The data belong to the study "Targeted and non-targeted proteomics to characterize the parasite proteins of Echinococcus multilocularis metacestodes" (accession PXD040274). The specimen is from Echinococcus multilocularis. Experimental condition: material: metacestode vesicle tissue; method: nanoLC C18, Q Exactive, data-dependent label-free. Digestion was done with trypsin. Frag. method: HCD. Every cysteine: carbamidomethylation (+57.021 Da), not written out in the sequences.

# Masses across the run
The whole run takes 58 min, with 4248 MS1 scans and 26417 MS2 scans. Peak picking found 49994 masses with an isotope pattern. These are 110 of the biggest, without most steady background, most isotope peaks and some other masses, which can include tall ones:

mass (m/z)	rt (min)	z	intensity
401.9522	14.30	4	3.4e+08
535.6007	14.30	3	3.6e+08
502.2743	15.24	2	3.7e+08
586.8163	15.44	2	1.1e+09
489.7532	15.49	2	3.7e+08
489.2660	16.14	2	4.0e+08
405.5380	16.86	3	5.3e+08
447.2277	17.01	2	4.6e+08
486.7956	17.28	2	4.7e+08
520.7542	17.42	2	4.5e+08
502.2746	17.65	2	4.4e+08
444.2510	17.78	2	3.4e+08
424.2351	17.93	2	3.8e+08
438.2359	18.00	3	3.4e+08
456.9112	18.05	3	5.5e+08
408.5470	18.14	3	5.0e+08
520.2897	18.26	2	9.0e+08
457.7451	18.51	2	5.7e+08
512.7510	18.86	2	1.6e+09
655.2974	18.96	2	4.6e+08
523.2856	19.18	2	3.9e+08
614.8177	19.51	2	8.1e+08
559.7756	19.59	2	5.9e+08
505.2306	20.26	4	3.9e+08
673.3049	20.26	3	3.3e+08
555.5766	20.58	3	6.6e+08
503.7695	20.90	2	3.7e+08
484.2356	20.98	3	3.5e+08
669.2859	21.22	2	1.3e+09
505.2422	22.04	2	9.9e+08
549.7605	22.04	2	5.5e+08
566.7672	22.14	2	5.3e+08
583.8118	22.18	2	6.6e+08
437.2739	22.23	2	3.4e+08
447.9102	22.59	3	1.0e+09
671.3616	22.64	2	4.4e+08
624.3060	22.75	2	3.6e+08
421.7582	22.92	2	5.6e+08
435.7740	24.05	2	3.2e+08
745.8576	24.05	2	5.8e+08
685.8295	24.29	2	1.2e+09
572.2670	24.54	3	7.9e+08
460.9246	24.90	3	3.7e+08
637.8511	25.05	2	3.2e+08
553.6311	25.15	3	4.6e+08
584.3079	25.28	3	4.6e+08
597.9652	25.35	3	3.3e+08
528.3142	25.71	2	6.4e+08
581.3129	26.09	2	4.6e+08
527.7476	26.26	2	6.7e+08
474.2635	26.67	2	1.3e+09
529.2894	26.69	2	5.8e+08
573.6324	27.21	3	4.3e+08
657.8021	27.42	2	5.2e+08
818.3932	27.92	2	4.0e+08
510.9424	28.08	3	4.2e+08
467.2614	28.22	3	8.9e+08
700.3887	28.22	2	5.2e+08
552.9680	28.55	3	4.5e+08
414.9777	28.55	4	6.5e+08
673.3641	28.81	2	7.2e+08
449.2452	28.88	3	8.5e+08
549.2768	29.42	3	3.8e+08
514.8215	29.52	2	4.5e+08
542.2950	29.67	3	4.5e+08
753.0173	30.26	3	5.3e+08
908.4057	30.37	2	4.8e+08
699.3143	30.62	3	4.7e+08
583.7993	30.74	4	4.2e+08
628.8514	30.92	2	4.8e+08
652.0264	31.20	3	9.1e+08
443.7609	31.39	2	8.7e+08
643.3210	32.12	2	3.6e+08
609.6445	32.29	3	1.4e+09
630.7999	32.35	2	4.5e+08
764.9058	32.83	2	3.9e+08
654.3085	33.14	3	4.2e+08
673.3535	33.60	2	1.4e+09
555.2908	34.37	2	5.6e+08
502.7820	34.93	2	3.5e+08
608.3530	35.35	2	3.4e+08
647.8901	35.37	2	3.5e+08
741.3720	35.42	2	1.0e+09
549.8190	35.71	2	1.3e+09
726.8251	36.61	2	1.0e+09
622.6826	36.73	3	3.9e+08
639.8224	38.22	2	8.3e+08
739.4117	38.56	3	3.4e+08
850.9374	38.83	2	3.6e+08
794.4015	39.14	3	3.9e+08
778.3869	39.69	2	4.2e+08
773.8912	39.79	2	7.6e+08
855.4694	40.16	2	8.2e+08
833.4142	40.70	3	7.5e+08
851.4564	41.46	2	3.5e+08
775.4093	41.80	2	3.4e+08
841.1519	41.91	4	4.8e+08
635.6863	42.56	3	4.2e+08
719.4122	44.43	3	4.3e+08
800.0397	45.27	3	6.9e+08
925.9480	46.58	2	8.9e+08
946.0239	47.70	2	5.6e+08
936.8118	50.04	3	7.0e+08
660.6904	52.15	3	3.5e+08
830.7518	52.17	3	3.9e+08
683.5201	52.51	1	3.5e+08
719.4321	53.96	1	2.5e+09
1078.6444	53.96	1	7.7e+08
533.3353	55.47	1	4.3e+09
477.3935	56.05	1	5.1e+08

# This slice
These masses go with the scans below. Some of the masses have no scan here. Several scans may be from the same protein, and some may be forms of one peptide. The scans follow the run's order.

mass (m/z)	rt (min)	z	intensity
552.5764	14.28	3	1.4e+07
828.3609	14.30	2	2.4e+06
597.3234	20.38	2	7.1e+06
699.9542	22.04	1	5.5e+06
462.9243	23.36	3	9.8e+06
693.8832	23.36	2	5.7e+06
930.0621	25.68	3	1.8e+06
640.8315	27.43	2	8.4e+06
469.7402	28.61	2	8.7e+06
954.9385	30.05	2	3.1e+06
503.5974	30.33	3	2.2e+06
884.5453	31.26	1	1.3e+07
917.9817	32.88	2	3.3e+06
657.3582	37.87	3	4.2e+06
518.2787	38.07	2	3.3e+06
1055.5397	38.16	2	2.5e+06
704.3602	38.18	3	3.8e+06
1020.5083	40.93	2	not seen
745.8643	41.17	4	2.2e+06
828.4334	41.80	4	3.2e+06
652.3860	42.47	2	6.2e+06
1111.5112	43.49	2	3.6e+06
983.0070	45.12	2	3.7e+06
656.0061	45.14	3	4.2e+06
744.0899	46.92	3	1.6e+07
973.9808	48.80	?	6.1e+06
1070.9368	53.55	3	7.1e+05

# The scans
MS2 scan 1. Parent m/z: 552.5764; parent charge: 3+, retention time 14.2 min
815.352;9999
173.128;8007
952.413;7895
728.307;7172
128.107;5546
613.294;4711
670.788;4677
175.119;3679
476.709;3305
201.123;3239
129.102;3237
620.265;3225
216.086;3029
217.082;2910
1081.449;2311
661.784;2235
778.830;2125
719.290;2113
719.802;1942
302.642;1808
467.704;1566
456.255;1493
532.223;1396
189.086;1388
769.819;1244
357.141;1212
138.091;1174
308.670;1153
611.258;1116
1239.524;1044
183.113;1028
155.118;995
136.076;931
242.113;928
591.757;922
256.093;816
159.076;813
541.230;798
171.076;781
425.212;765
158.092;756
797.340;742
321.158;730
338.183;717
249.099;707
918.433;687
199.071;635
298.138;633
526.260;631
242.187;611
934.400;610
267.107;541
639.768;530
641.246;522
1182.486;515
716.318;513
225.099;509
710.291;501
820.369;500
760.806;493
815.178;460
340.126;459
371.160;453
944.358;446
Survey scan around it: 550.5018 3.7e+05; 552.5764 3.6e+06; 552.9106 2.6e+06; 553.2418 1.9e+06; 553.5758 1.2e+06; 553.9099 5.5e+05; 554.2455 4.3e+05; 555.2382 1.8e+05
Ion assignments: 175.119 (y1 +R), 338.183 (y2 +Y), 425.212 (y3 +S), 526.260 (y4 +T), 613.294 (y5 +S), 815.352 (y7 +SD), 952.413 (y8 +H), 476.709 (y8++), 1081.449 (y9 +E), 541.230 (y9++), 1182.486 (y10 +T), 591.757 (y10++), 1239.524 (y11 +G), 620.265 (y11++), 670.788 (y12++ +T), 778.830 (y14++ +TD), 201.123 (b2 +VT), 158.092 (y1-NH3), 321.158 (y2-NH3), 797.340 (y7-H2O), 934.400 (y8-H2O), 467.704 (y8-H2O++), 532.223 (y9-H2O++), 611.258 (y11-H2O++), 661.784 (y12-H2O++), 719.290 (y13-H2O++), 769.819 (y14-H2O++), 183.113 (b2-H2O), 298.138 (b3-H2O), 173.128 (a2), 159.076 (TG internal), 171.076 (ST-H2O internal), 189.086 (ST internal), 199.071 (TD-H2O internal), 217.082 (TD internal), 225.099 (HS internal), 249.099 (EH-H2O internal), 267.107 (EH internal), 340.126 (HSD internal), 136.076 (Y immonium)
ID: VTDTGTEHSDSTSYR (confidence 99%)

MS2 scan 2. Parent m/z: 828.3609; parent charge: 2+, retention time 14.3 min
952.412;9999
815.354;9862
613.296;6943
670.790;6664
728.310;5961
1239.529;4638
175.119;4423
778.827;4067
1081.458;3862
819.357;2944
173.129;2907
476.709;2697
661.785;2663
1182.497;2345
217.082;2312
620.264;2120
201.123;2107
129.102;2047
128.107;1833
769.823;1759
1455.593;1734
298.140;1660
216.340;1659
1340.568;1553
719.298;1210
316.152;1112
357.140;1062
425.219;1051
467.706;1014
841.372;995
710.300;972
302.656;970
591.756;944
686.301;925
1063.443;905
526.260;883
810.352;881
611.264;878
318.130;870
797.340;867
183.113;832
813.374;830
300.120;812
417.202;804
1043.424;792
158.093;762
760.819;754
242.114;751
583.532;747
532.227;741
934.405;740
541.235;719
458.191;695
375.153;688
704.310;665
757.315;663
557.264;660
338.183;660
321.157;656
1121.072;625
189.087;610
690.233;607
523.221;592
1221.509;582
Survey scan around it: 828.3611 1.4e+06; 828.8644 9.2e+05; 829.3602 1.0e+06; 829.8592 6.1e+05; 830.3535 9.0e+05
The same neutral mass as scan 1, in a different charge state and at about the same time. Shared peaks include that scan's y9, y9++, y10, y10++, y11, y11++, y12++ and y14++.
Ion assignments: 175.119 (y1 +R), 338.183 (y2 +Y), 425.219 (y3 +S), 526.260 (y4 +T), 613.296 (y5 +S), 728.310 (y6 +D), 815.354 (y7 +S), 952.412 (y8 +H), 476.709 (y8++), 1081.458 (y9 +E), 541.235 (y9++), 1182.497 (y10 +T), 591.756 (y10++), 1239.529 (y11 +G), 620.264 (y11++), 1340.568 (y12 +T), 670.790 (y12++), 1455.593 (y13 +D), 778.827 (y14++ +T), 201.123 (b2 +VT), 316.152 (b3 +D), 417.202 (b4 +T), 704.310 (b7 +GTE), 841.372 (b8 +H), 1043.424 (b10 +SD), 158.093 (y1-NH3), 321.157 (y2-NH3), 710.300 (y6-H2O), 797.340 (y7-H2O), 934.405 (y8-H2O), 467.706 (y8-H2O++), 1063.443 (y9-H2O), 532.227 (y9-H2O++), 1221.509 (y11-H2O), 611.264 (y11-H2O++), 661.785 (y12-H2O++), 719.298 (y13-H2O++), 769.823 (y14-H2O++), 183.113 (b2-H2O), 298.140 (b3-H2O), 557.264 (b6-H2O), 686.301 (b7-H2O), 173.129 (a2), 813.374 (a8), 819.357 (parent-H2O++), 189.087 (ST internal), 217.082 (TD internal), 300.120 (TDT-H2O internal), 318.130 (TDT internal), 375.153 (TDTG internal)
ID: VTDTGTEHSDSTSYR (confidence 99%)

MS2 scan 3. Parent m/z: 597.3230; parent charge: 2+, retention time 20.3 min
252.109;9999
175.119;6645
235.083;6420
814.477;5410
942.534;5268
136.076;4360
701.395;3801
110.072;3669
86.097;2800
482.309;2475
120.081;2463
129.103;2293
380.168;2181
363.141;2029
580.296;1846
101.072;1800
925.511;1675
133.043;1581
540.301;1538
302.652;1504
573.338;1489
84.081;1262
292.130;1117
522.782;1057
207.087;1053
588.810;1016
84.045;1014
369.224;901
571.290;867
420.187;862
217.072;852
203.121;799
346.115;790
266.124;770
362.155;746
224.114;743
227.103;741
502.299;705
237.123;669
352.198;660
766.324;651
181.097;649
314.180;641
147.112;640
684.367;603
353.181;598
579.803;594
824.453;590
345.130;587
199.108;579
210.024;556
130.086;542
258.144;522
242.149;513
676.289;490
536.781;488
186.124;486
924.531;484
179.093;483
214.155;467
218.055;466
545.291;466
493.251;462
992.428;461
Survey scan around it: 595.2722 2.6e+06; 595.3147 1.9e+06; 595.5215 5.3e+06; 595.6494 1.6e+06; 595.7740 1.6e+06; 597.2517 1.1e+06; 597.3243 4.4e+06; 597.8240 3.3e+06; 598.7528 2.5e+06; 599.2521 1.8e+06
Ion assignments: 175.119 (y1 +R), 502.299 (y4 +LVD), 573.338 (y5 +A), 701.395 (y6 +Q), 814.477 (y7 +I), 942.534 (y8 +Q), 540.301 (y9++ +H), 252.109 (b2 +NH), 380.168 (b3 +Q), 493.251 (b4 +I), 684.367 (y6-NH3), 924.531 (y8-H2O), 925.511 (y8-NH3), 235.083 (b2-NH3), 362.155 (b3-H2O), 363.141 (b3-NH3), 224.114 (a2), 588.810 (parent-NH3++), 214.155 (QI-CO internal), 242.149 (QI internal), 266.124 (HQ internal), 84.045 (Q-NH3 immonium), 86.097 (L/I immonium), 101.072 (Q immonium), 110.072 (H immonium)
ID: NHQIQALVDR (confidence 99%)

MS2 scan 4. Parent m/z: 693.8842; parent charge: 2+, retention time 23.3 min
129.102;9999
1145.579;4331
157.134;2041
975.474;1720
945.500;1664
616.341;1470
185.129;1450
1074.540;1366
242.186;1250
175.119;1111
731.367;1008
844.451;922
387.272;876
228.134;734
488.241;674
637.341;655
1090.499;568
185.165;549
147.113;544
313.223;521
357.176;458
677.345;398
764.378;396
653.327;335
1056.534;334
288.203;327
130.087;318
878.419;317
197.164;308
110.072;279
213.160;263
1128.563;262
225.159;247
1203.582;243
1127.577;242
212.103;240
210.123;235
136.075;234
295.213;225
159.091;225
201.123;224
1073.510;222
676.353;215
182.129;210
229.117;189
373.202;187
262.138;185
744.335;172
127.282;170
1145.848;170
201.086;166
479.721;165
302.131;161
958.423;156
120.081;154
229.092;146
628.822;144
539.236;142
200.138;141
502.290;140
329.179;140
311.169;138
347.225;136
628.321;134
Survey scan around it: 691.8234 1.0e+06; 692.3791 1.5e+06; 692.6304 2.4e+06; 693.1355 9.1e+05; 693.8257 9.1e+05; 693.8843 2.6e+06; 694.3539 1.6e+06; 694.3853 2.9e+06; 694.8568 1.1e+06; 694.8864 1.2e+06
Ion assignments: 175.119 (y1 +R), 288.203 (y2 +I), 387.272 (y3 +V), 616.341 (y5 +ND), 731.367 (y6 +D), 844.451 (y7 +I), 945.500 (y8 +T), 1074.540 (y9 +E), 1145.579 (y10 +A), 637.341 (y11++ +K), 242.186 (b2 +LK), 313.223 (b3 +A), 1056.534 (y9-H2O), 1127.577 (y10-H2O), 628.822 (y11-NH3++), 225.159 (b2-NH3), 295.213 (b3-H2O), 185.165 (VI-CO internal), 200.138 (KA internal), 201.086 (AE internal), 201.123 (ID-CO internal), 213.160 (VI internal), 229.117 (ID internal), 311.169 (KAE-H2O internal), 329.179 (KAE internal)
ID: LKAETIDNDVIR (confidence 99%)
Probably co-isolated: AIIDPNSSNESLK (2+, m/z 694.35): 147.113 (y1), 185.129 (b2), 677.345 (y6), 764.378 (y7), 878.419 (y8), 975.474 (y9), 1090.499 (y10), 1203.582 (y11)

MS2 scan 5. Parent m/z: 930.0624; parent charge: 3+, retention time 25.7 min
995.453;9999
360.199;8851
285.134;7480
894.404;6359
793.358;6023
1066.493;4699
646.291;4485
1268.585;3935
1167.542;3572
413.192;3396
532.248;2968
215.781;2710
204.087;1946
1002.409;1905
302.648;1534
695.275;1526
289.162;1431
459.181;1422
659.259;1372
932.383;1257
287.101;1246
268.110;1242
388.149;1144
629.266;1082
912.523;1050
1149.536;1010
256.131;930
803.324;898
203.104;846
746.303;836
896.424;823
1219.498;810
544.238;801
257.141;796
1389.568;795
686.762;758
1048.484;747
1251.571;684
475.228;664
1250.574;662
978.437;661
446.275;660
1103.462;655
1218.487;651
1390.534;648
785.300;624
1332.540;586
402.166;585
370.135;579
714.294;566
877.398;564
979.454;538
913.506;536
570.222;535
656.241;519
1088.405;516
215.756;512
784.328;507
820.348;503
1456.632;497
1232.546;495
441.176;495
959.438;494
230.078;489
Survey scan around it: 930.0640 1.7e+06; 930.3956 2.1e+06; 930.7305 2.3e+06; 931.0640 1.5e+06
Ion assignments: 289.162 (y3 +GGR), 360.199 (y4 +A), 475.228 (y5 +D), 532.248 (y6 +G), 646.291 (y7 +N), 793.358 (y8 +F), 894.404 (y9 +T), 995.453 (y10 +T), 1066.493 (y11 +A), 1167.542 (y12 +T), 1268.585 (y13 +T), 1456.632 (y15 +GM), 285.134 (b2 +FH), 413.192 (b3 +Q), 544.238 (b4 +M), 659.259 (b5 +D), 746.303 (b6 +S), 803.324 (b7 +G), 402.166 (b7++), 1002.409 (b9 +QA), 1103.462 (b10 +T), 1218.487 (b11 +D), 1332.540 (b12 +N), 1389.568 (b13 +G), 695.275 (b13++), 629.266 (y7-NH3), 978.437 (y10-NH3), 1048.484 (y11-H2O), 1149.536 (y12-H2O), 1250.574 (y13-H2O), 1251.571 (y13-NH3), 785.300 (b7-H2O), 686.762 (b13-NH3++), 257.141 (a2), 203.104 (TT internal), 230.078 (DN internal), 287.101 (DNG internal), 388.149 (DSGQ internal), 1219.498 (b11 isotope)
ID: FHQMDSGQATDNGMTTATTFNGDAGGR (confidence 99%)

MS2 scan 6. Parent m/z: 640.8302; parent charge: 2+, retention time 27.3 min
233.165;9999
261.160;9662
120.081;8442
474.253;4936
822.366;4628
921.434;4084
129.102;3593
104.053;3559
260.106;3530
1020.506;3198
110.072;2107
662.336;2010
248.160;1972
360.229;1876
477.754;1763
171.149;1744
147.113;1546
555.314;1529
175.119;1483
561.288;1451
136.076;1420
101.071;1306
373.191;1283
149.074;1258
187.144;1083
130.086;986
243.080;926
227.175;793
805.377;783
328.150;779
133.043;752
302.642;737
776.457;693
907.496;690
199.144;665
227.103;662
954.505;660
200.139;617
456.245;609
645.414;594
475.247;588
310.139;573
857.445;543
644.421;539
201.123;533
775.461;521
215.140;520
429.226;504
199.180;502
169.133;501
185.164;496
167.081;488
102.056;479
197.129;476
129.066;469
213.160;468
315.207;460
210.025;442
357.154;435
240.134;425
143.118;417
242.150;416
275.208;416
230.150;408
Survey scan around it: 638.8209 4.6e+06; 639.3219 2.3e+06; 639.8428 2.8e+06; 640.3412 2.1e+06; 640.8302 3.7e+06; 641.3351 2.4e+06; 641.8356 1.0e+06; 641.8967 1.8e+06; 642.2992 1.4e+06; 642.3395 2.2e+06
Ion assignments: 147.113 (y1 +K), 248.160 (y2 +T), 474.253 (y4 +PE), 561.288 (y5 +S), 662.336 (y6 +T), 822.366 (y7 +C), 921.434 (y8 +V), 1020.506 (y9 +V), 261.160 (b2 +FL), 360.229 (b3 +V), 129.102 (y1-H2O), 130.086 (y1-NH3), 230.150 (y2-H2O), 456.245 (y4-H2O), 233.165 (a2), 171.149 (VV-CO internal), 185.164 (LV-CO internal), 199.144 (VV internal), 213.160 (LV internal), 227.103 (PE internal), 260.106 (VC internal), 310.139 (PET-H2O internal), 328.150 (PET internal), 102.056 (E immonium), 120.081 (F immonium), 133.043 (C(cam) immonium)
ID: FLVVCTSPETK (confidence 99%)

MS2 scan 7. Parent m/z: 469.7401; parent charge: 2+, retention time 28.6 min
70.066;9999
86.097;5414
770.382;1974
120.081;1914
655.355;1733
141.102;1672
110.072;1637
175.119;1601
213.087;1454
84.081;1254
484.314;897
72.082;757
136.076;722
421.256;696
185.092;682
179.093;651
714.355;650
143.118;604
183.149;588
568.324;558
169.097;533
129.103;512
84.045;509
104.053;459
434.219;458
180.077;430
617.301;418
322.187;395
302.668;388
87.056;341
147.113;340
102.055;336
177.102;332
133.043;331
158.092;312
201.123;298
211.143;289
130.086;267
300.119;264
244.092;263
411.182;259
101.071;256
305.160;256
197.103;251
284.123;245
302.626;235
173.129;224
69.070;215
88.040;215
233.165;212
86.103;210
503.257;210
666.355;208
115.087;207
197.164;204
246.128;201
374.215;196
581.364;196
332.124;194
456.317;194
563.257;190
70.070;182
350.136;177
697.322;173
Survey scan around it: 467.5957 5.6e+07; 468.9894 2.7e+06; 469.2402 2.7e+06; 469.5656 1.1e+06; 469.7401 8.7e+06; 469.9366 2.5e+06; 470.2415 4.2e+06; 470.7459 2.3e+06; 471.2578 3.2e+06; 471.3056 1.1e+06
Ion assignments: 175.119 (y1 +R), 322.187 (y2 +F), 421.256 (y3 +V), 568.324 (y4 +F), 655.355 (y5 +S), 770.382 (y6 +D), 434.219 (y7++ +P), 169.097 (b2 +AP), 284.123 (b3 +D), 158.092 (y1-NH3), 305.160 (y2-NH3), 141.102 (a2), 185.092 (PD-CO internal), 213.087 (PD internal), 300.119 (PDS internal), 332.124 (DSF-H2O internal), 350.136 (DSF internal), 70.066 (P immonium), 72.082 (V immonium), 88.040 (D immonium), 120.081 (F immonium)
ID: APDSFVFR (confidence 99%)

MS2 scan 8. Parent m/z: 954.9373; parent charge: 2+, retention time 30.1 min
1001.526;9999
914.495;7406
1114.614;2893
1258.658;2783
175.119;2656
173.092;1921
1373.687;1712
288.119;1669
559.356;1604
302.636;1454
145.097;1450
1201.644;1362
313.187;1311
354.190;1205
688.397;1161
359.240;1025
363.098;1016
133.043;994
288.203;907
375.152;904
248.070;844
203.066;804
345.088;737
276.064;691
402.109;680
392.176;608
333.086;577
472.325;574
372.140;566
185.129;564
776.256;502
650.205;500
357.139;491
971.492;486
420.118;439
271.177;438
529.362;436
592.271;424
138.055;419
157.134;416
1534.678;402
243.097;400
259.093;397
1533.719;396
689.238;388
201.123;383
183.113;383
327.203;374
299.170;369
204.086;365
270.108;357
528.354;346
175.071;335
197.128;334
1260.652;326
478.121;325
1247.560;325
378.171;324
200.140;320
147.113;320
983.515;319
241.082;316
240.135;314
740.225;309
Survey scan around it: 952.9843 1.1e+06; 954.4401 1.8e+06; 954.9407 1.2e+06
Ion assignments: 175.119 (y1 +R), 288.203 (y2 +L), 359.240 (y3 +A), 472.325 (y4 +L), 559.356 (y5 +S), 688.397 (y6 +E), 914.495 (y8 +PE), 1001.526 (y9 +S), 1114.614 (y10 +I), 1201.644 (y11 +S), 1258.658 (y12 +G), 1373.687 (y13 +D), 1533.719 (y14 +C), 173.092 (b2 +TA), 288.119 (b3 +D), 375.152 (b4 +S), 650.205 (b6 +CD), 271.177 (y2-NH3), 983.515 (y9-H2O), 270.108 (b3-H2O), 357.139 (b4-H2O), 776.256 (b8-H2O), 145.097 (a2), 157.134 (LA-CO internal), 175.071 (DS-CO internal), 183.113 (SI-H2O internal), 185.129 (LA internal), 201.123 (SI internal), 203.066 (DS internal), 241.082 (EE-H2O internal), 248.070 (SC internal), 259.093 (EE internal), 276.064 (CD internal), 333.086 (CDG internal), 345.088 (DSC-H2O internal), 363.098 (DSC internal), 420.118 (SCDG internal), 478.121 (DSCD internal), 133.043 (C(cam) immonium)
ID: TADSCDGSISPEESLALR selected as M+1 (confidence 99%)

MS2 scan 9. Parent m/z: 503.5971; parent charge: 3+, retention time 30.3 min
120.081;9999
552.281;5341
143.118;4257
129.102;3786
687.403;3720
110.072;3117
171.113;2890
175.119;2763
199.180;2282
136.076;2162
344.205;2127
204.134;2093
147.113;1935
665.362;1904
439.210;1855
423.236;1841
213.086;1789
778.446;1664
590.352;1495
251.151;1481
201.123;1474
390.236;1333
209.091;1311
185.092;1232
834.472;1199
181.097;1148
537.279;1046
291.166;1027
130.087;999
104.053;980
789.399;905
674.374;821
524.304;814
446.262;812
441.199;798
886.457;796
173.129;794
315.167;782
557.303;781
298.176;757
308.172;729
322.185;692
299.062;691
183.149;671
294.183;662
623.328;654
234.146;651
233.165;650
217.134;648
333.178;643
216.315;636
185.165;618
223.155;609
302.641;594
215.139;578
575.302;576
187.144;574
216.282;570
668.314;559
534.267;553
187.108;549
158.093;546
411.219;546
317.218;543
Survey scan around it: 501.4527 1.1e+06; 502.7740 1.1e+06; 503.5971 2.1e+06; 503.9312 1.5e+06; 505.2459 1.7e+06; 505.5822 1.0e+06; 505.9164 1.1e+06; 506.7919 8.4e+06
Ion assignments: 147.113 (y1 +K), 204.134 (y2 +G), 333.178 (y3 +E), 446.262 (y4 +I), 575.302 (y5 +E), 674.374 (y6 +V), 789.399 (y7 +D), 886.457 (y8 +P), 251.151 (b2 +HL), 308.172 (b3 +G), 439.210 (b4 +M), 623.328 (b6 +IA), 129.102 (y1-H2O), 130.087 (y1-NH3), 187.108 (y2-NH3), 315.167 (y3-H2O), 223.155 (a2), 411.219 (a4), 441.199 (PDVE internal), 104.053 (M immonium), 110.072 (H immonium)
ID: HLGMIAPDVEIEGK (confidence 99%)

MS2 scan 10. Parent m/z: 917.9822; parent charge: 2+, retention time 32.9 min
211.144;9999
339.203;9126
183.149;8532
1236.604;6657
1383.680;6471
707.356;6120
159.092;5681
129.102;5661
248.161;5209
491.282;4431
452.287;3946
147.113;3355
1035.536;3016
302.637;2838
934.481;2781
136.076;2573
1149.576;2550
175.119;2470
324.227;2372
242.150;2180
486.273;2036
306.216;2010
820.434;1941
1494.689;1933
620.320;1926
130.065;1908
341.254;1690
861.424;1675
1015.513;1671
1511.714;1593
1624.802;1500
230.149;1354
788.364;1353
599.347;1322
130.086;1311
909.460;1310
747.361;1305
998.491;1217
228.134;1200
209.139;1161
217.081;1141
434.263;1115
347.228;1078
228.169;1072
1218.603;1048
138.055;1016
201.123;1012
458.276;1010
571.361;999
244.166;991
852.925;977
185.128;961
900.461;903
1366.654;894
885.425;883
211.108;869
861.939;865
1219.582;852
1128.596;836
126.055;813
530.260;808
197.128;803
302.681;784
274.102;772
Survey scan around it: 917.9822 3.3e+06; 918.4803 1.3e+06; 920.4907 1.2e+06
Ion assignments: 147.113 (y1 +K), 248.161 (y2 +T), 347.228 (y3 +V), 434.263 (y4 +S), 491.282 (y5 +G), 620.320 (y6 +E), 707.356 (y7 +S), 820.434 (y8 +I), 934.481 (y9 +N), 1035.536 (y10 +T), 1149.576 (y11 +N), 1236.604 (y12 +S), 1383.680 (y13 +F), 1511.714 (y14 +Q), 1624.802 (y15 +L), 861.424 (y16++ +P), 211.144 (b2 +LP), 324.227 (b3 +L), 452.287 (b4 +Q), 599.347 (b5 +F), 1015.513 (b9), 1128.596 (b10 +I), 129.102 (y1-H2O), 130.086 (y1-NH3), 230.149 (y2-H2O), 1218.603 (y12-H2O), 1219.582 (y12-NH3), 1366.654 (y13-NH3), 1494.689 (y14-NH3), 747.361 (y14-H2O++), 852.925 (y16-NH3++), 306.216 (b3-H2O), 998.491 (b9-NH3), 183.149 (a2), 571.361 (a5), 909.460 (parent-NH3++), 201.123 (IS internal), 217.081 (SE internal), 228.134 (NI internal), 242.150 (LQ internal), 274.102 (SEG internal), 339.203 (PLQ internal), 486.273 (PLQF internal)
ID: LPLQFSNTNISEGSVTK (confidence 99%)

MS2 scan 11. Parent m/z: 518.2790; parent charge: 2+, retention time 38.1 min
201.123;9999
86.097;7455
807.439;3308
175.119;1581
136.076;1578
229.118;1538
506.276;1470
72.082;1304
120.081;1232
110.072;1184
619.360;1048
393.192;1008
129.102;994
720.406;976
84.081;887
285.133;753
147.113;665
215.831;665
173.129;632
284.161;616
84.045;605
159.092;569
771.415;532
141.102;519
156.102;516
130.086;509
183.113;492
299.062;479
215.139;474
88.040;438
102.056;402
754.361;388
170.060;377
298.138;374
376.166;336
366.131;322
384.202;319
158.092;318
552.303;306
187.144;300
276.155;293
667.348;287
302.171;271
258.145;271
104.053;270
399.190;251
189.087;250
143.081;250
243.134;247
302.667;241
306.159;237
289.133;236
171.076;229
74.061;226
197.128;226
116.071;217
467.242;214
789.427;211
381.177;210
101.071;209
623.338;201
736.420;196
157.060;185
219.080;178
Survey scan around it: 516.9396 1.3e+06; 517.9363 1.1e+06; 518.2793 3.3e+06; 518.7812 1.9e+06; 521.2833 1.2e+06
Ion assignments: 175.119 (y1 +R), 306.159 (y2 +M), 393.192 (y3 +S), 506.276 (y4 +L), 619.360 (y5 +L), 720.406 (y6 +T), 807.439 (y7 +S), 229.118 (b2 +DI), 158.092 (y1-NH3), 289.133 (y2-NH3), 376.166 (y3-NH3), 789.427 (y7-H2O), 298.138 (b3-H2O), 399.190 (b4-H2O), 88.040 (a1), 201.123 (a2), 171.076 (ST-H2O internal), 187.144 (TL-CO internal), 189.087 (ST internal), 197.128 (TL-H2O internal), 215.139 (TL internal), 219.080 (SM internal), 284.161 (IST-H2O internal), 302.171 (IST internal), 74.061 (T immonium), 86.097 (L/I immonium), 104.053 (M immonium)
ID: DISTLLSMR (confidence 99%)

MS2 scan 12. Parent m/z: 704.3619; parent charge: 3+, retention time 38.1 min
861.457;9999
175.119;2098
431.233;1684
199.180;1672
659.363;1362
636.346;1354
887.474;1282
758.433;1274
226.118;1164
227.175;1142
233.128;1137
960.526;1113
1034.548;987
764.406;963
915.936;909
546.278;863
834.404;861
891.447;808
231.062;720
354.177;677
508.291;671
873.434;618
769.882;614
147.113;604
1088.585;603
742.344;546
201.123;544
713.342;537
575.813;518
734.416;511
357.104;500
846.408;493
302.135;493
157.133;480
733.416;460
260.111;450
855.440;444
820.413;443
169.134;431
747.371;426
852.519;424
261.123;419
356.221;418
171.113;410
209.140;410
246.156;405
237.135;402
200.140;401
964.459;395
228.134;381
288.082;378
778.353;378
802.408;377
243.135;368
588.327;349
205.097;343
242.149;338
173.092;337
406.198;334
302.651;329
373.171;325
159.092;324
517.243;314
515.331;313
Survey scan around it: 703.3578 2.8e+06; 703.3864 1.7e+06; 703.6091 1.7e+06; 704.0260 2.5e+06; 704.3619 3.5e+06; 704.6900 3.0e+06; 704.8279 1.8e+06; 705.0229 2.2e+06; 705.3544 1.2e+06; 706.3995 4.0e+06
Ion assignments: 175.119 (y1 +R), 246.156 (y2 +A), 508.291 (y4 +YV), 636.346 (y5 +Q), 764.406 (y6 +Q), 861.457 (y7 +P), 431.233 (y7++), 960.526 (y8 +V), 1088.585 (y9 +Q), 227.175 (b2 +LL), 356.221 (b3 +E), 820.413 (b7), 891.447 (b8 +A), 747.371 (y6-NH3), 873.434 (b8-H2O), 199.180 (a2), 171.113 (VA internal), 173.092 (AT internal), 200.140 (QV-CO internal), 226.118 (PQ internal), 228.134 (QV internal), 243.135 (LE internal), 302.135 (ATE internal), 354.177 (PQQ internal), 373.171 (ATEA internal), 406.198 (LEY internal), 517.243 (PQQY internal)
ID: LLEYATEAMQVPQQYVAR selected as M+1 (confidence 99%)

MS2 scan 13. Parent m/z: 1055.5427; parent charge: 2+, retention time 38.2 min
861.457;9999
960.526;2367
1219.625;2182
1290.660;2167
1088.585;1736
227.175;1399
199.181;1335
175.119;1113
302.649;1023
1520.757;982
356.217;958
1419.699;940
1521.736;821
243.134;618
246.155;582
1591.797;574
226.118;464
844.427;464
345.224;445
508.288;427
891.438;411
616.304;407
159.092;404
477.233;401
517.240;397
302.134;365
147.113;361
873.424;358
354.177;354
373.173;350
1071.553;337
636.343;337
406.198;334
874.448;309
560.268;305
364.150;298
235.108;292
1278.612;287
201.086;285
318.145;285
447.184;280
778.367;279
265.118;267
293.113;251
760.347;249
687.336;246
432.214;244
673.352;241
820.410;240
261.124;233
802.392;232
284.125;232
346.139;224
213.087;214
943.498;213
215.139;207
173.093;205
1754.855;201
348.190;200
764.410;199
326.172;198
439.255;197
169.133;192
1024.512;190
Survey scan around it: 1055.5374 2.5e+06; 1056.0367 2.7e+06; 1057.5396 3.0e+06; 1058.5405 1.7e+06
Ion assignments: 175.119 (y1 +R), 246.155 (y2 +A), 345.224 (y3 +V), 508.288 (y4 +Y), 636.343 (y5 +Q), 764.410 (y6 +Q), 861.457 (y7 +P), 960.526 (y8 +V), 1088.585 (y9 +Q), 1219.625 (y10 +M), 1290.660 (y11 +A), 1419.699 (y12 +E), 1520.757 (y13 +T), 1591.797 (y14 +A), 1754.855 (y15 +Y), 227.175 (b2 +LL), 356.217 (b3 +E), 820.410 (b7), 891.438 (b8 +A), 844.427 (y7-NH3), 943.498 (y8-NH3), 1071.553 (y9-NH3), 673.352 (b6-H2O), 802.392 (b7-H2O), 199.181 (a2), 173.093 (AT internal), 201.086 (EA internal), 215.139 (LE-CO internal), 226.118 (PQ internal), 235.108 (YA internal), 243.134 (LE internal), 265.118 (EY-CO internal), 284.125 (ATE-H2O internal), 293.113 (EY internal), 302.134 (ATE internal), 346.139 (EYA-H2O internal), 354.177 (PQQ internal), 364.150 (EYA internal), 373.173 (ATEA internal), 406.198 (LEY internal), 477.233 (LEYA internal), 517.240 (PQQY internal)
ID: LLEYATEAMQVPQQYVAR (confidence 90%)

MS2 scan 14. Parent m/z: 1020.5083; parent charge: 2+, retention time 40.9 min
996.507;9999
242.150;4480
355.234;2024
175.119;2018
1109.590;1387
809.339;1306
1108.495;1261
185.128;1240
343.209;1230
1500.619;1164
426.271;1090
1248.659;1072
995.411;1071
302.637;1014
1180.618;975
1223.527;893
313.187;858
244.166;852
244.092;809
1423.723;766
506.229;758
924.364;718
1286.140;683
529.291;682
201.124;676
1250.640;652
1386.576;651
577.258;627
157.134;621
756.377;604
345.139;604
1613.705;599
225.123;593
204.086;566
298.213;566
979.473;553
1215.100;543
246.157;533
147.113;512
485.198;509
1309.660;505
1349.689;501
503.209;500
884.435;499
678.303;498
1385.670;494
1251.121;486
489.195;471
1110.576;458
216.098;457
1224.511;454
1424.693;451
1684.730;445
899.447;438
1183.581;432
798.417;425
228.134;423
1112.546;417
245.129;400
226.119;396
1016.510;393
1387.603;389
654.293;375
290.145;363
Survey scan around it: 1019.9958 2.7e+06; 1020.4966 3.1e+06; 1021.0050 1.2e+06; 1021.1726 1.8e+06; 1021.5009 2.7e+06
Ion assignments: 175.119 (y1 +R), 246.157 (y2 +A), 343.209 (y3 +P), 529.291 (y4 +W), 899.447 (y7 +PSW), 996.507 (y8 +P), 1109.590 (y9 +L), 1180.618 (y10 +A), 1309.660 (y11 +E), 1423.723 (y12 +N), 503.209 (b5), 979.473 (y8-NH3), 485.198 (b5-H2O), 345.139 (TNE internal)
ID: SATNELNEALPPSWWPAR selected as M+1 (confidence 95%)

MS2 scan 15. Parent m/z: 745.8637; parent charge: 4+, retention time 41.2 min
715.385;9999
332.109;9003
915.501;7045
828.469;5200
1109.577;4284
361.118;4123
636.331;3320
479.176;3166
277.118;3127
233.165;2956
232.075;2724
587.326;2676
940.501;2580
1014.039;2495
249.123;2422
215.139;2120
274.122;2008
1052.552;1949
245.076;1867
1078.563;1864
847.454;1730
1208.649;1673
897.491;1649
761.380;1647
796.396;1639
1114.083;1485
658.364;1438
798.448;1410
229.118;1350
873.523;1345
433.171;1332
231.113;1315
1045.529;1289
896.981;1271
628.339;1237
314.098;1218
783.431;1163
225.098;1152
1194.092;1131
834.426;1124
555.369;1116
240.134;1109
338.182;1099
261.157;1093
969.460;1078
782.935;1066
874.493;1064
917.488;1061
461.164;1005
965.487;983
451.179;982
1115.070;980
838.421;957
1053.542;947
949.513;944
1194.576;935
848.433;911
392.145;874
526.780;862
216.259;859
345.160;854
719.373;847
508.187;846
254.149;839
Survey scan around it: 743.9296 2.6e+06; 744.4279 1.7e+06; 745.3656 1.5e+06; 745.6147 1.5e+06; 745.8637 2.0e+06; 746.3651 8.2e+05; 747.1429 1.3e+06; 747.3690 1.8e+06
Ion assignments: 587.326 (y6), 658.364 (y7 +A), 715.385 (y8 +G), 828.469 (y9 +I), 915.501 (y10 +S), 1052.552 (y11 +H), 526.780 (y11++), 1109.577 (y12 +G), 1208.649 (y13 +V), 782.935 (y16++ +KDL), 847.454 (y17++ +E), 896.981 (y18++ +V), 940.501 (y19++ +S), 1014.039 (y20++ +F), 1078.563 (y21++ +E), 719.373 (y21+++), 1114.083 (y22++ +A), 1194.092 (y23++ +C), 796.396 (y23+++), 332.109 (b3 +SDE), 479.176 (b4 +F), 897.491 (y10-H2O), 314.098 (b3-H2O), 461.164 (b4-H2O), 451.179 (a4), 225.098 (HS internal), 229.118 (VE internal), 232.075 (CA internal), 233.165 (FI-CO internal), 245.076 (DE internal), 249.123 (EF-CO internal), 261.157 (FI internal), 274.122 (IC internal), 277.118 (EF internal), 338.182 (HSI internal), 345.160 (ICA internal), 361.118 (CAE internal), 392.145 (DEF internal), 508.187 (CAEF internal), 783.431 (y16++ isotope)
ID: SDEFICAEFSVEKDLVGHSIGAGGANIR selected as M+2 (confidence 99%)

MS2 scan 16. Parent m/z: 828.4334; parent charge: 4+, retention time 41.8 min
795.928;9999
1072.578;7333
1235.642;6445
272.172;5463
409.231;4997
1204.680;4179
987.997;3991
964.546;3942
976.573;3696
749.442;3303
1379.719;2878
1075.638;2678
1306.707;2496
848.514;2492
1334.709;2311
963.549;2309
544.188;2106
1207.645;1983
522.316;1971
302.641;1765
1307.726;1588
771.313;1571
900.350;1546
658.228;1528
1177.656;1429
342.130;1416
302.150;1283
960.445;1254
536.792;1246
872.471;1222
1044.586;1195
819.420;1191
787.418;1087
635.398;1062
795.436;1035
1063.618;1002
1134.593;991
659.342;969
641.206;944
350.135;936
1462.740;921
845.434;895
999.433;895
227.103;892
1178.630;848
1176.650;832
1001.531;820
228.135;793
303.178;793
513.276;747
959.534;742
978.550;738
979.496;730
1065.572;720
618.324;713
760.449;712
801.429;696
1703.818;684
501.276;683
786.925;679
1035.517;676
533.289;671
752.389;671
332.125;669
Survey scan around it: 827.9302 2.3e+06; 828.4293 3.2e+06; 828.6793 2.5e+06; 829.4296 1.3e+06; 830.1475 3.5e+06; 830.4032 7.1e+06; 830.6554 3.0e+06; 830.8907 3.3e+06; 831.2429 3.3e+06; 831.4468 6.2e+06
Ion assignments: 272.172 (y2 +PR), 409.231 (y3 +H), 522.316 (y4 +I), 635.398 (y5 +L), 749.442 (y6 +N), 848.514 (y7 +V), 976.573 (y8 +Q), 1075.638 (y9 +V), 1204.680 (y10 +E), 987.997 (y17++), 501.276 (b9++), 1072.578 (b10 +A), 536.792 (b10++), 1235.642 (b11 +Y), 618.324 (b11++), 1334.709 (b12 +V), 959.534 (y8-NH3), 659.342 (b12-NH3++), 1044.586 (a10), 1207.645 (a11), 1306.707 (a12), 227.103 (PE internal), 228.135 (NI internal), 342.130 (PED internal), 544.188 (PEDSD internal), 658.228 (PEDSDN internal)
ID: SLSLERPFAAYVPEDSDNIEVQVNLIHPR selected as M+2 (confidence 90%)

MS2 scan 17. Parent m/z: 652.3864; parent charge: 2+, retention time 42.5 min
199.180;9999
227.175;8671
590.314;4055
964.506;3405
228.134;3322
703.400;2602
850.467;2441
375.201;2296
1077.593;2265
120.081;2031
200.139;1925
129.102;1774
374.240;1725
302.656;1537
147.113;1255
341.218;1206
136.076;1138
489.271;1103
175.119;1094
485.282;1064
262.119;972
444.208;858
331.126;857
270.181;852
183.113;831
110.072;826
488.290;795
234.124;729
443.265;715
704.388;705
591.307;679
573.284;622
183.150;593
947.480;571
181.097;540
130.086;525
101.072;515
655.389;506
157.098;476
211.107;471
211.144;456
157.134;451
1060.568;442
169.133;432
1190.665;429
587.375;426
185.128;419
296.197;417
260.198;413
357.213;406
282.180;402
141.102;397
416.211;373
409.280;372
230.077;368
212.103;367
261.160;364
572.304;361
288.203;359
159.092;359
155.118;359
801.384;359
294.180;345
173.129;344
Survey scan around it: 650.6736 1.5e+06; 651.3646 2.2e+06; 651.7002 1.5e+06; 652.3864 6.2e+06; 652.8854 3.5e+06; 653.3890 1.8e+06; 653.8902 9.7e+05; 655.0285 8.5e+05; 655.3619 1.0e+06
Ion assignments: 147.113 (y1 +K), 260.198 (y2 +L), 374.240 (y3 +N), 489.271 (y4 +D), 590.314 (y5 +T), 703.400 (y6 +I), 850.467 (y7 +F), 964.506 (y8 +N), 1077.593 (y9 +I), 1190.665 (y10 +L), 227.175 (b2 +IL), 129.102 (y1-H2O), 130.086 (y1-NH3), 357.213 (y3-NH3), 572.304 (y5-H2O), 573.284 (y5-NH3), 947.480 (y8-NH3), 1060.568 (y9-NH3), 199.180 (a2), 200.139 (IN-CO internal), 228.134 (IN internal), 230.077 (DN internal), 234.124 (NF-CO internal), 261.160 (FI internal), 262.119 (NF internal), 331.126 (TDN internal), 341.218 (LIN internal), 375.201 (INF internal), 444.208 (ITDN internal), 488.290 (LINF internal), 120.081 (F immonium)
ID: ILINFITDNLK (confidence 99%)

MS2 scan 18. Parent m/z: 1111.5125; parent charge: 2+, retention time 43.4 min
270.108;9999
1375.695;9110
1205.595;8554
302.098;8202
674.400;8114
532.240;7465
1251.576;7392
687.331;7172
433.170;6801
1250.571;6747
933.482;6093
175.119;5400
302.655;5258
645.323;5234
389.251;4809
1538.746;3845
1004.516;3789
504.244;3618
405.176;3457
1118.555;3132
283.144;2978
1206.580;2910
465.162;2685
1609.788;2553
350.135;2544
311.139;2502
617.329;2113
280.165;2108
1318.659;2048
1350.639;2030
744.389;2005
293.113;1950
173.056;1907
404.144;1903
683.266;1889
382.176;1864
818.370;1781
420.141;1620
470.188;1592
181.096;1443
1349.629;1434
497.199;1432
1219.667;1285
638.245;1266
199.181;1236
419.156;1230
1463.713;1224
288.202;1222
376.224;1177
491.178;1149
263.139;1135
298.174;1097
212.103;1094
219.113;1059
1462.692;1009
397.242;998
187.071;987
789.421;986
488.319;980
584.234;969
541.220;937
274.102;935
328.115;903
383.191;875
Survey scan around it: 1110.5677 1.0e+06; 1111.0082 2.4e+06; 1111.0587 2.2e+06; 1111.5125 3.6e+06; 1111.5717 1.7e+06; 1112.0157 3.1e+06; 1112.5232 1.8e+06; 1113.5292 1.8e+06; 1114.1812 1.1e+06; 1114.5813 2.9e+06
Ion assignments: none made
ID: not identified

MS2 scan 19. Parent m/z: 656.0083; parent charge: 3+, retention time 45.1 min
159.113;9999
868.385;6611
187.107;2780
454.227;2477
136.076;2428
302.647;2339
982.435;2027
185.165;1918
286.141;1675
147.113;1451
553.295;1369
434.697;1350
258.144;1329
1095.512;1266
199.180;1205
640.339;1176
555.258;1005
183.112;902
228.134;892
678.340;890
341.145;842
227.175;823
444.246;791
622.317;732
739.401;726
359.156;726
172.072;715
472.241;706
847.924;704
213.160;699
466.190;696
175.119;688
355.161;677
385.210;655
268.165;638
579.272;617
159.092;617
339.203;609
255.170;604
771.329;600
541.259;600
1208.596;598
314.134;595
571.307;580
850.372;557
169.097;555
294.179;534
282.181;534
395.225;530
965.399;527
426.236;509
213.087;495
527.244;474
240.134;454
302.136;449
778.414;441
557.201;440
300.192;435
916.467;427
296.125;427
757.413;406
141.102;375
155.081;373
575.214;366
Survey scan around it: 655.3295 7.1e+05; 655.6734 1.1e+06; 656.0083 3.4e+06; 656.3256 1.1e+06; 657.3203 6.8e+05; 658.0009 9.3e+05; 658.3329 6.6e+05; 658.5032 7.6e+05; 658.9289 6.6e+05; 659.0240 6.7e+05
Ion assignments: 147.113 (y1 +K), 294.179 (y2 +F), 395.225 (y3 +T), 555.258 (y4 +C), 771.329 (y6 +DT), 868.385 (y7 +P), 434.697 (y7++), 982.435 (y8 +N), 1095.512 (y9 +L), 1208.596 (y10 +I), 187.107 (b2 +SV), 302.136 (b3 +D), 359.156 (b4 +G), 472.241 (b5 +I), 571.307 (b6 +V), 757.413 (b8 +SV), 850.372 (y7-H2O), 965.399 (y8-NH3), 169.097 (b2-H2O), 341.145 (b4-H2O), 454.227 (b5-H2O), 553.295 (b6-H2O), 640.339 (b7-H2O), 739.401 (b8-H2O), 159.113 (a2), 444.246 (a5), 185.165 (IV-CO internal), 199.180 (IL-CO internal), 213.087 (PD internal), 213.160 (IV internal), 227.175 (IL internal), 228.134 (LN internal), 282.181 (IVS-H2O internal), 286.141 (DGI internal), 296.125 (PDT-H2O internal), 300.192 (IVS internal), 314.134 (PDT internal), 385.210 (VDGI internal), 575.214 (PDTCT internal)
ID: SVDGIVSVILNPDTCTFK selected as M+1 (confidence 99%)

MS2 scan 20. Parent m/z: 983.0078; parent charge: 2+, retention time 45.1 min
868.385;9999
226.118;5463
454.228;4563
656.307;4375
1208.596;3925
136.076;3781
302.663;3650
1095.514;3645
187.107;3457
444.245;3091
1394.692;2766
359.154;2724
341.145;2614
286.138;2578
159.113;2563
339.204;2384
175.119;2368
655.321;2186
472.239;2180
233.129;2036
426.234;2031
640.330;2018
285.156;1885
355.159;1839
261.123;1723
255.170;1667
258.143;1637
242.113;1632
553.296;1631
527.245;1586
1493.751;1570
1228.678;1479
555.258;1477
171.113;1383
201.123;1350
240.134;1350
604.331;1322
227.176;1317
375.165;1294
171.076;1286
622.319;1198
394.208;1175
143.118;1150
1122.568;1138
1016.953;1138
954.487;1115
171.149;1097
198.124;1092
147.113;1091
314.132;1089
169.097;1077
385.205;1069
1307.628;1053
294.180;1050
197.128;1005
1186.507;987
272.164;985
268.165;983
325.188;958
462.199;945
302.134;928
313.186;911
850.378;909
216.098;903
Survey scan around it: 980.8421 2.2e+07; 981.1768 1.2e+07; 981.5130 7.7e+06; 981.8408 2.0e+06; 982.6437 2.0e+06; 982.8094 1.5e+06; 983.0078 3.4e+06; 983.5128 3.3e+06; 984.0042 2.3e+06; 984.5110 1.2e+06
Ion assignments: 147.113 (y1 +K), 294.180 (y2 +F), 555.258 (y4 +CT), 656.307 (y5 +T), 868.385 (y7 +PD), 1095.514 (y9 +LN), 1208.596 (y10 +I), 1394.692 (y12 +SV), 1493.751 (y13 +V), 187.107 (b2 +SV), 302.134 (b3 +D), 359.154 (b4 +G), 472.239 (b5 +I), 850.378 (y7-H2O), 169.097 (b2-H2O), 341.145 (b4-H2O), 454.228 (b5-H2O), 553.296 (b6-H2O), 640.330 (b7-H2O), 159.113 (a2), 444.245 (a5), 143.118 (GI-CO internal), 171.113 (GI internal), 227.176 (IL internal), 286.138 (DGI internal), 314.132 (PDT internal), 325.188 (LNP internal), 385.205 (VDGI internal)
ID: SVDGIVSVILNPDTCTFK (confidence 99%)

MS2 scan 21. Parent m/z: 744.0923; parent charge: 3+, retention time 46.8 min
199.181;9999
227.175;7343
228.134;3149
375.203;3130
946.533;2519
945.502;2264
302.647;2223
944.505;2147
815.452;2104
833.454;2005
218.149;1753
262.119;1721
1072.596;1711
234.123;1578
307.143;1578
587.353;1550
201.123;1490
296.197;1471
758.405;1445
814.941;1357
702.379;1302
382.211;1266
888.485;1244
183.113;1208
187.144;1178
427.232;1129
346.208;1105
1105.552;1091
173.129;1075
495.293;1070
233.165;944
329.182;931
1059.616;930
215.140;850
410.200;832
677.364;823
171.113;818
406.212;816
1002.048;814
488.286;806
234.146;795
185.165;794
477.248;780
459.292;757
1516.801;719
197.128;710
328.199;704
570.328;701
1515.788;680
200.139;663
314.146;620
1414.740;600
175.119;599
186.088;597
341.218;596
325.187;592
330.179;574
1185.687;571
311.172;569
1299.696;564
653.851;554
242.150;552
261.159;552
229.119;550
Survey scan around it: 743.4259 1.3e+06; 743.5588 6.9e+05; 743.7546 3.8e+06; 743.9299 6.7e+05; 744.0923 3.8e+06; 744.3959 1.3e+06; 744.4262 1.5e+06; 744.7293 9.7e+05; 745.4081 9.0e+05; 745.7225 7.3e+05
Ion assignments: 218.149 (y2 +AK), 346.208 (y3 +Q), 459.292 (y4 +L), 587.353 (y5 +Q), 702.379 (y6 +D), 815.452 (y7 +I), 944.505 (y8 +E), 1072.596 (y9 +K), 1185.687 (y10 +L), 1414.740 (y12 +DN), 1515.788 (y13 +T), 758.405 (y13++), 814.941 (y14++ +I), 888.485 (y15++ +F), 945.502 (y16++ +N), 1002.048 (y17++ +I), 227.175 (b2 +IL), 200.139 (y2-H2O), 201.123 (y2-NH3), 328.199 (y3-H2O), 329.182 (y3-NH3), 570.328 (y5-NH3), 199.181 (a2), 187.144 (IT-CO internal), 197.128 (IT-H2O internal), 215.140 (IT internal), 228.134 (IN internal), 229.119 (ID internal), 233.165 (FI-CO internal), 234.123 (NF-CO internal), 242.150 (QL internal), 261.159 (FI internal), 262.119 (NF internal), 341.218 (LIN internal), 375.203 (INF internal), 488.286 (LINF internal), 1516.801 (y13 isotope)
ID: ILINFITDNLKEIDQLQAK selected as M+1 (confidence 99%)

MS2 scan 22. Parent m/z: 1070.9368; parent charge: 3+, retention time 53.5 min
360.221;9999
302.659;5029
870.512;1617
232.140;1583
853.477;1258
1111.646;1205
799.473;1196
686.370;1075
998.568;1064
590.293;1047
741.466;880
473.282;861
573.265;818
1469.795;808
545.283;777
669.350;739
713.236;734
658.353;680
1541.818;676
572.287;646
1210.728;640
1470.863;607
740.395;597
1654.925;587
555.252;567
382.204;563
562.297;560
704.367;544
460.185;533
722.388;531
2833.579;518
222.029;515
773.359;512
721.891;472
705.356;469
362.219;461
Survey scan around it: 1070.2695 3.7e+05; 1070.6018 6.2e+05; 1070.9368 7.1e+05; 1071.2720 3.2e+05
Ion assignments: 232.140 (y2 +GR), 473.282 (y4 +LQ), 799.473 (y7 +LNV), 870.512 (y8 +A), 998.568 (y9 +Q), 1111.646 (y10 +L), 1210.728 (y11 +V), 590.293 (b6), 853.477 (y8-NH3), 460.185 (b5-NH3), 572.287 (b6-H2O), 573.265 (b6-NH3), 562.297 (a6)
ID: SFAGNIIPAIATTNAIIAGAMVLQALNVLQGR selected as M+2 (confidence 90%)

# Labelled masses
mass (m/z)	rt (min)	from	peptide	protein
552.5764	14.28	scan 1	VTDTGTEHSDSTSYR	Fragile X mental retardation syndrome (A0A068Y817)
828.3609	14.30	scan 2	VTDTGTEHSDSTSYR	Fragile X mental retardation syndrome (A0A068Y817)
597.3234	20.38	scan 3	NHQIQALVDR	Fragile X mental retardation syndrome (A0A068Y817)
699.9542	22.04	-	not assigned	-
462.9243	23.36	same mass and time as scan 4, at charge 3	LKAETIDNDVIR	Fragile X mental retardation syndrome (A0A068Y817)
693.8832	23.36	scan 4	LKAETIDNDVIR	Fragile X mental retardation syndrome (A0A068Y817)
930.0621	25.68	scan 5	FHQMDSGQATDNGMTTATTFNGDAGGR	Fragile X mental retardation syndrome (A0A068Y817)
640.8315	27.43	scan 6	FLVVCTSPETK	Fragile X mental retardation syndrome (A0A068Y817)
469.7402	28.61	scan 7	APDSFVFR	Fragile X mental retardation syndrome (A0A068Y817)
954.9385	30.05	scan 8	TADSCDGSISPEESLALR selected as M+1	SUMO-activating enzyme subunit (A0A068YNS2)
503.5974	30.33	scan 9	HLGMIAPDVEIEGK	SUMO-activating enzyme subunit (A0A068YNS2)
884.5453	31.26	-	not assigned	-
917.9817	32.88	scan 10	LPLQFSNTNISEGSVTK	Fragile X mental retardation syndrome (A0A068Y817)
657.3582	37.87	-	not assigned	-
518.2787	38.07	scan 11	DISTLLSMR	SUMO-activating enzyme subunit (A0A068YNS2)
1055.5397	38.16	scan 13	LLEYATEAMQVPQQYVAR	Fragile X mental retardation syndrome (A0A068Y817)
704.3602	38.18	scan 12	LLEYATEAMQVPQQYVAR selected as M+1	Fragile X mental retardation syndrome (A0A068Y817)
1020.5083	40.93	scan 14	SATNELNEALPPSWWPAR selected as M+1	Fragile X mental retardation syndrome (A0A068Y817)
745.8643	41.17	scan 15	SDEFICAEFSVEKDLVGHSIGAGGANIR selected as M+2	Fragile X mental retardation syndrome (A0A068Y817)
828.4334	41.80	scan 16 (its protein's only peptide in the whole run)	SLSLERPFAAYVPEDSDNIEVQVNLIHPR selected as M+2	Enhancer of mRNA decapping protein 4 (A0A068Y1V6) (rests on one peptide)
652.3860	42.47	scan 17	ILINFITDNLK	Fragile X mental retardation syndrome (A0A068Y817)
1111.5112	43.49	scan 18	not assigned	-
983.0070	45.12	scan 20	SVDGIVSVILNPDTCTFK	Fragile X mental retardation syndrome (A0A068Y817)
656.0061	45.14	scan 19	SVDGIVSVILNPDTCTFK selected as M+1	Fragile X mental retardation syndrome (A0A068Y817)
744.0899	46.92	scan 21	ILINFITDNLKEIDQLQAK selected as M+1	Fragile X mental retardation syndrome (A0A068Y817)
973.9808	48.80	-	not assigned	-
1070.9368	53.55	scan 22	SFAGNIIPAIATTNAIIAGAMVLQALNVLQGR selected as M+2	SUMO-activating enzyme subunit (A0A068YNS2)

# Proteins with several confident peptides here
- Scans 1, 2, 3, 4, 5, 6, 7, 10, 12, 13, 14, 15, 17, 19, 20 and 21: 13 peptides of Fragile X mental retardation syndrome (EmuJ_000853200, A0A068Y817). These scans cover residues 26-33, 81-98, 195-234, 261-288, 292-309, 324-341, 347-356, 392-410, 447-473 and 479-493 of its 581 residues.
- Scans 8, 9, 11 and 22: 4 peptides of SUMO-activating enzyme subunit (EmuJ_001145300, A0A068YNS2). These scans cover residues 236-253, 258-266, 382-413 and 478-491 of its 629 residues.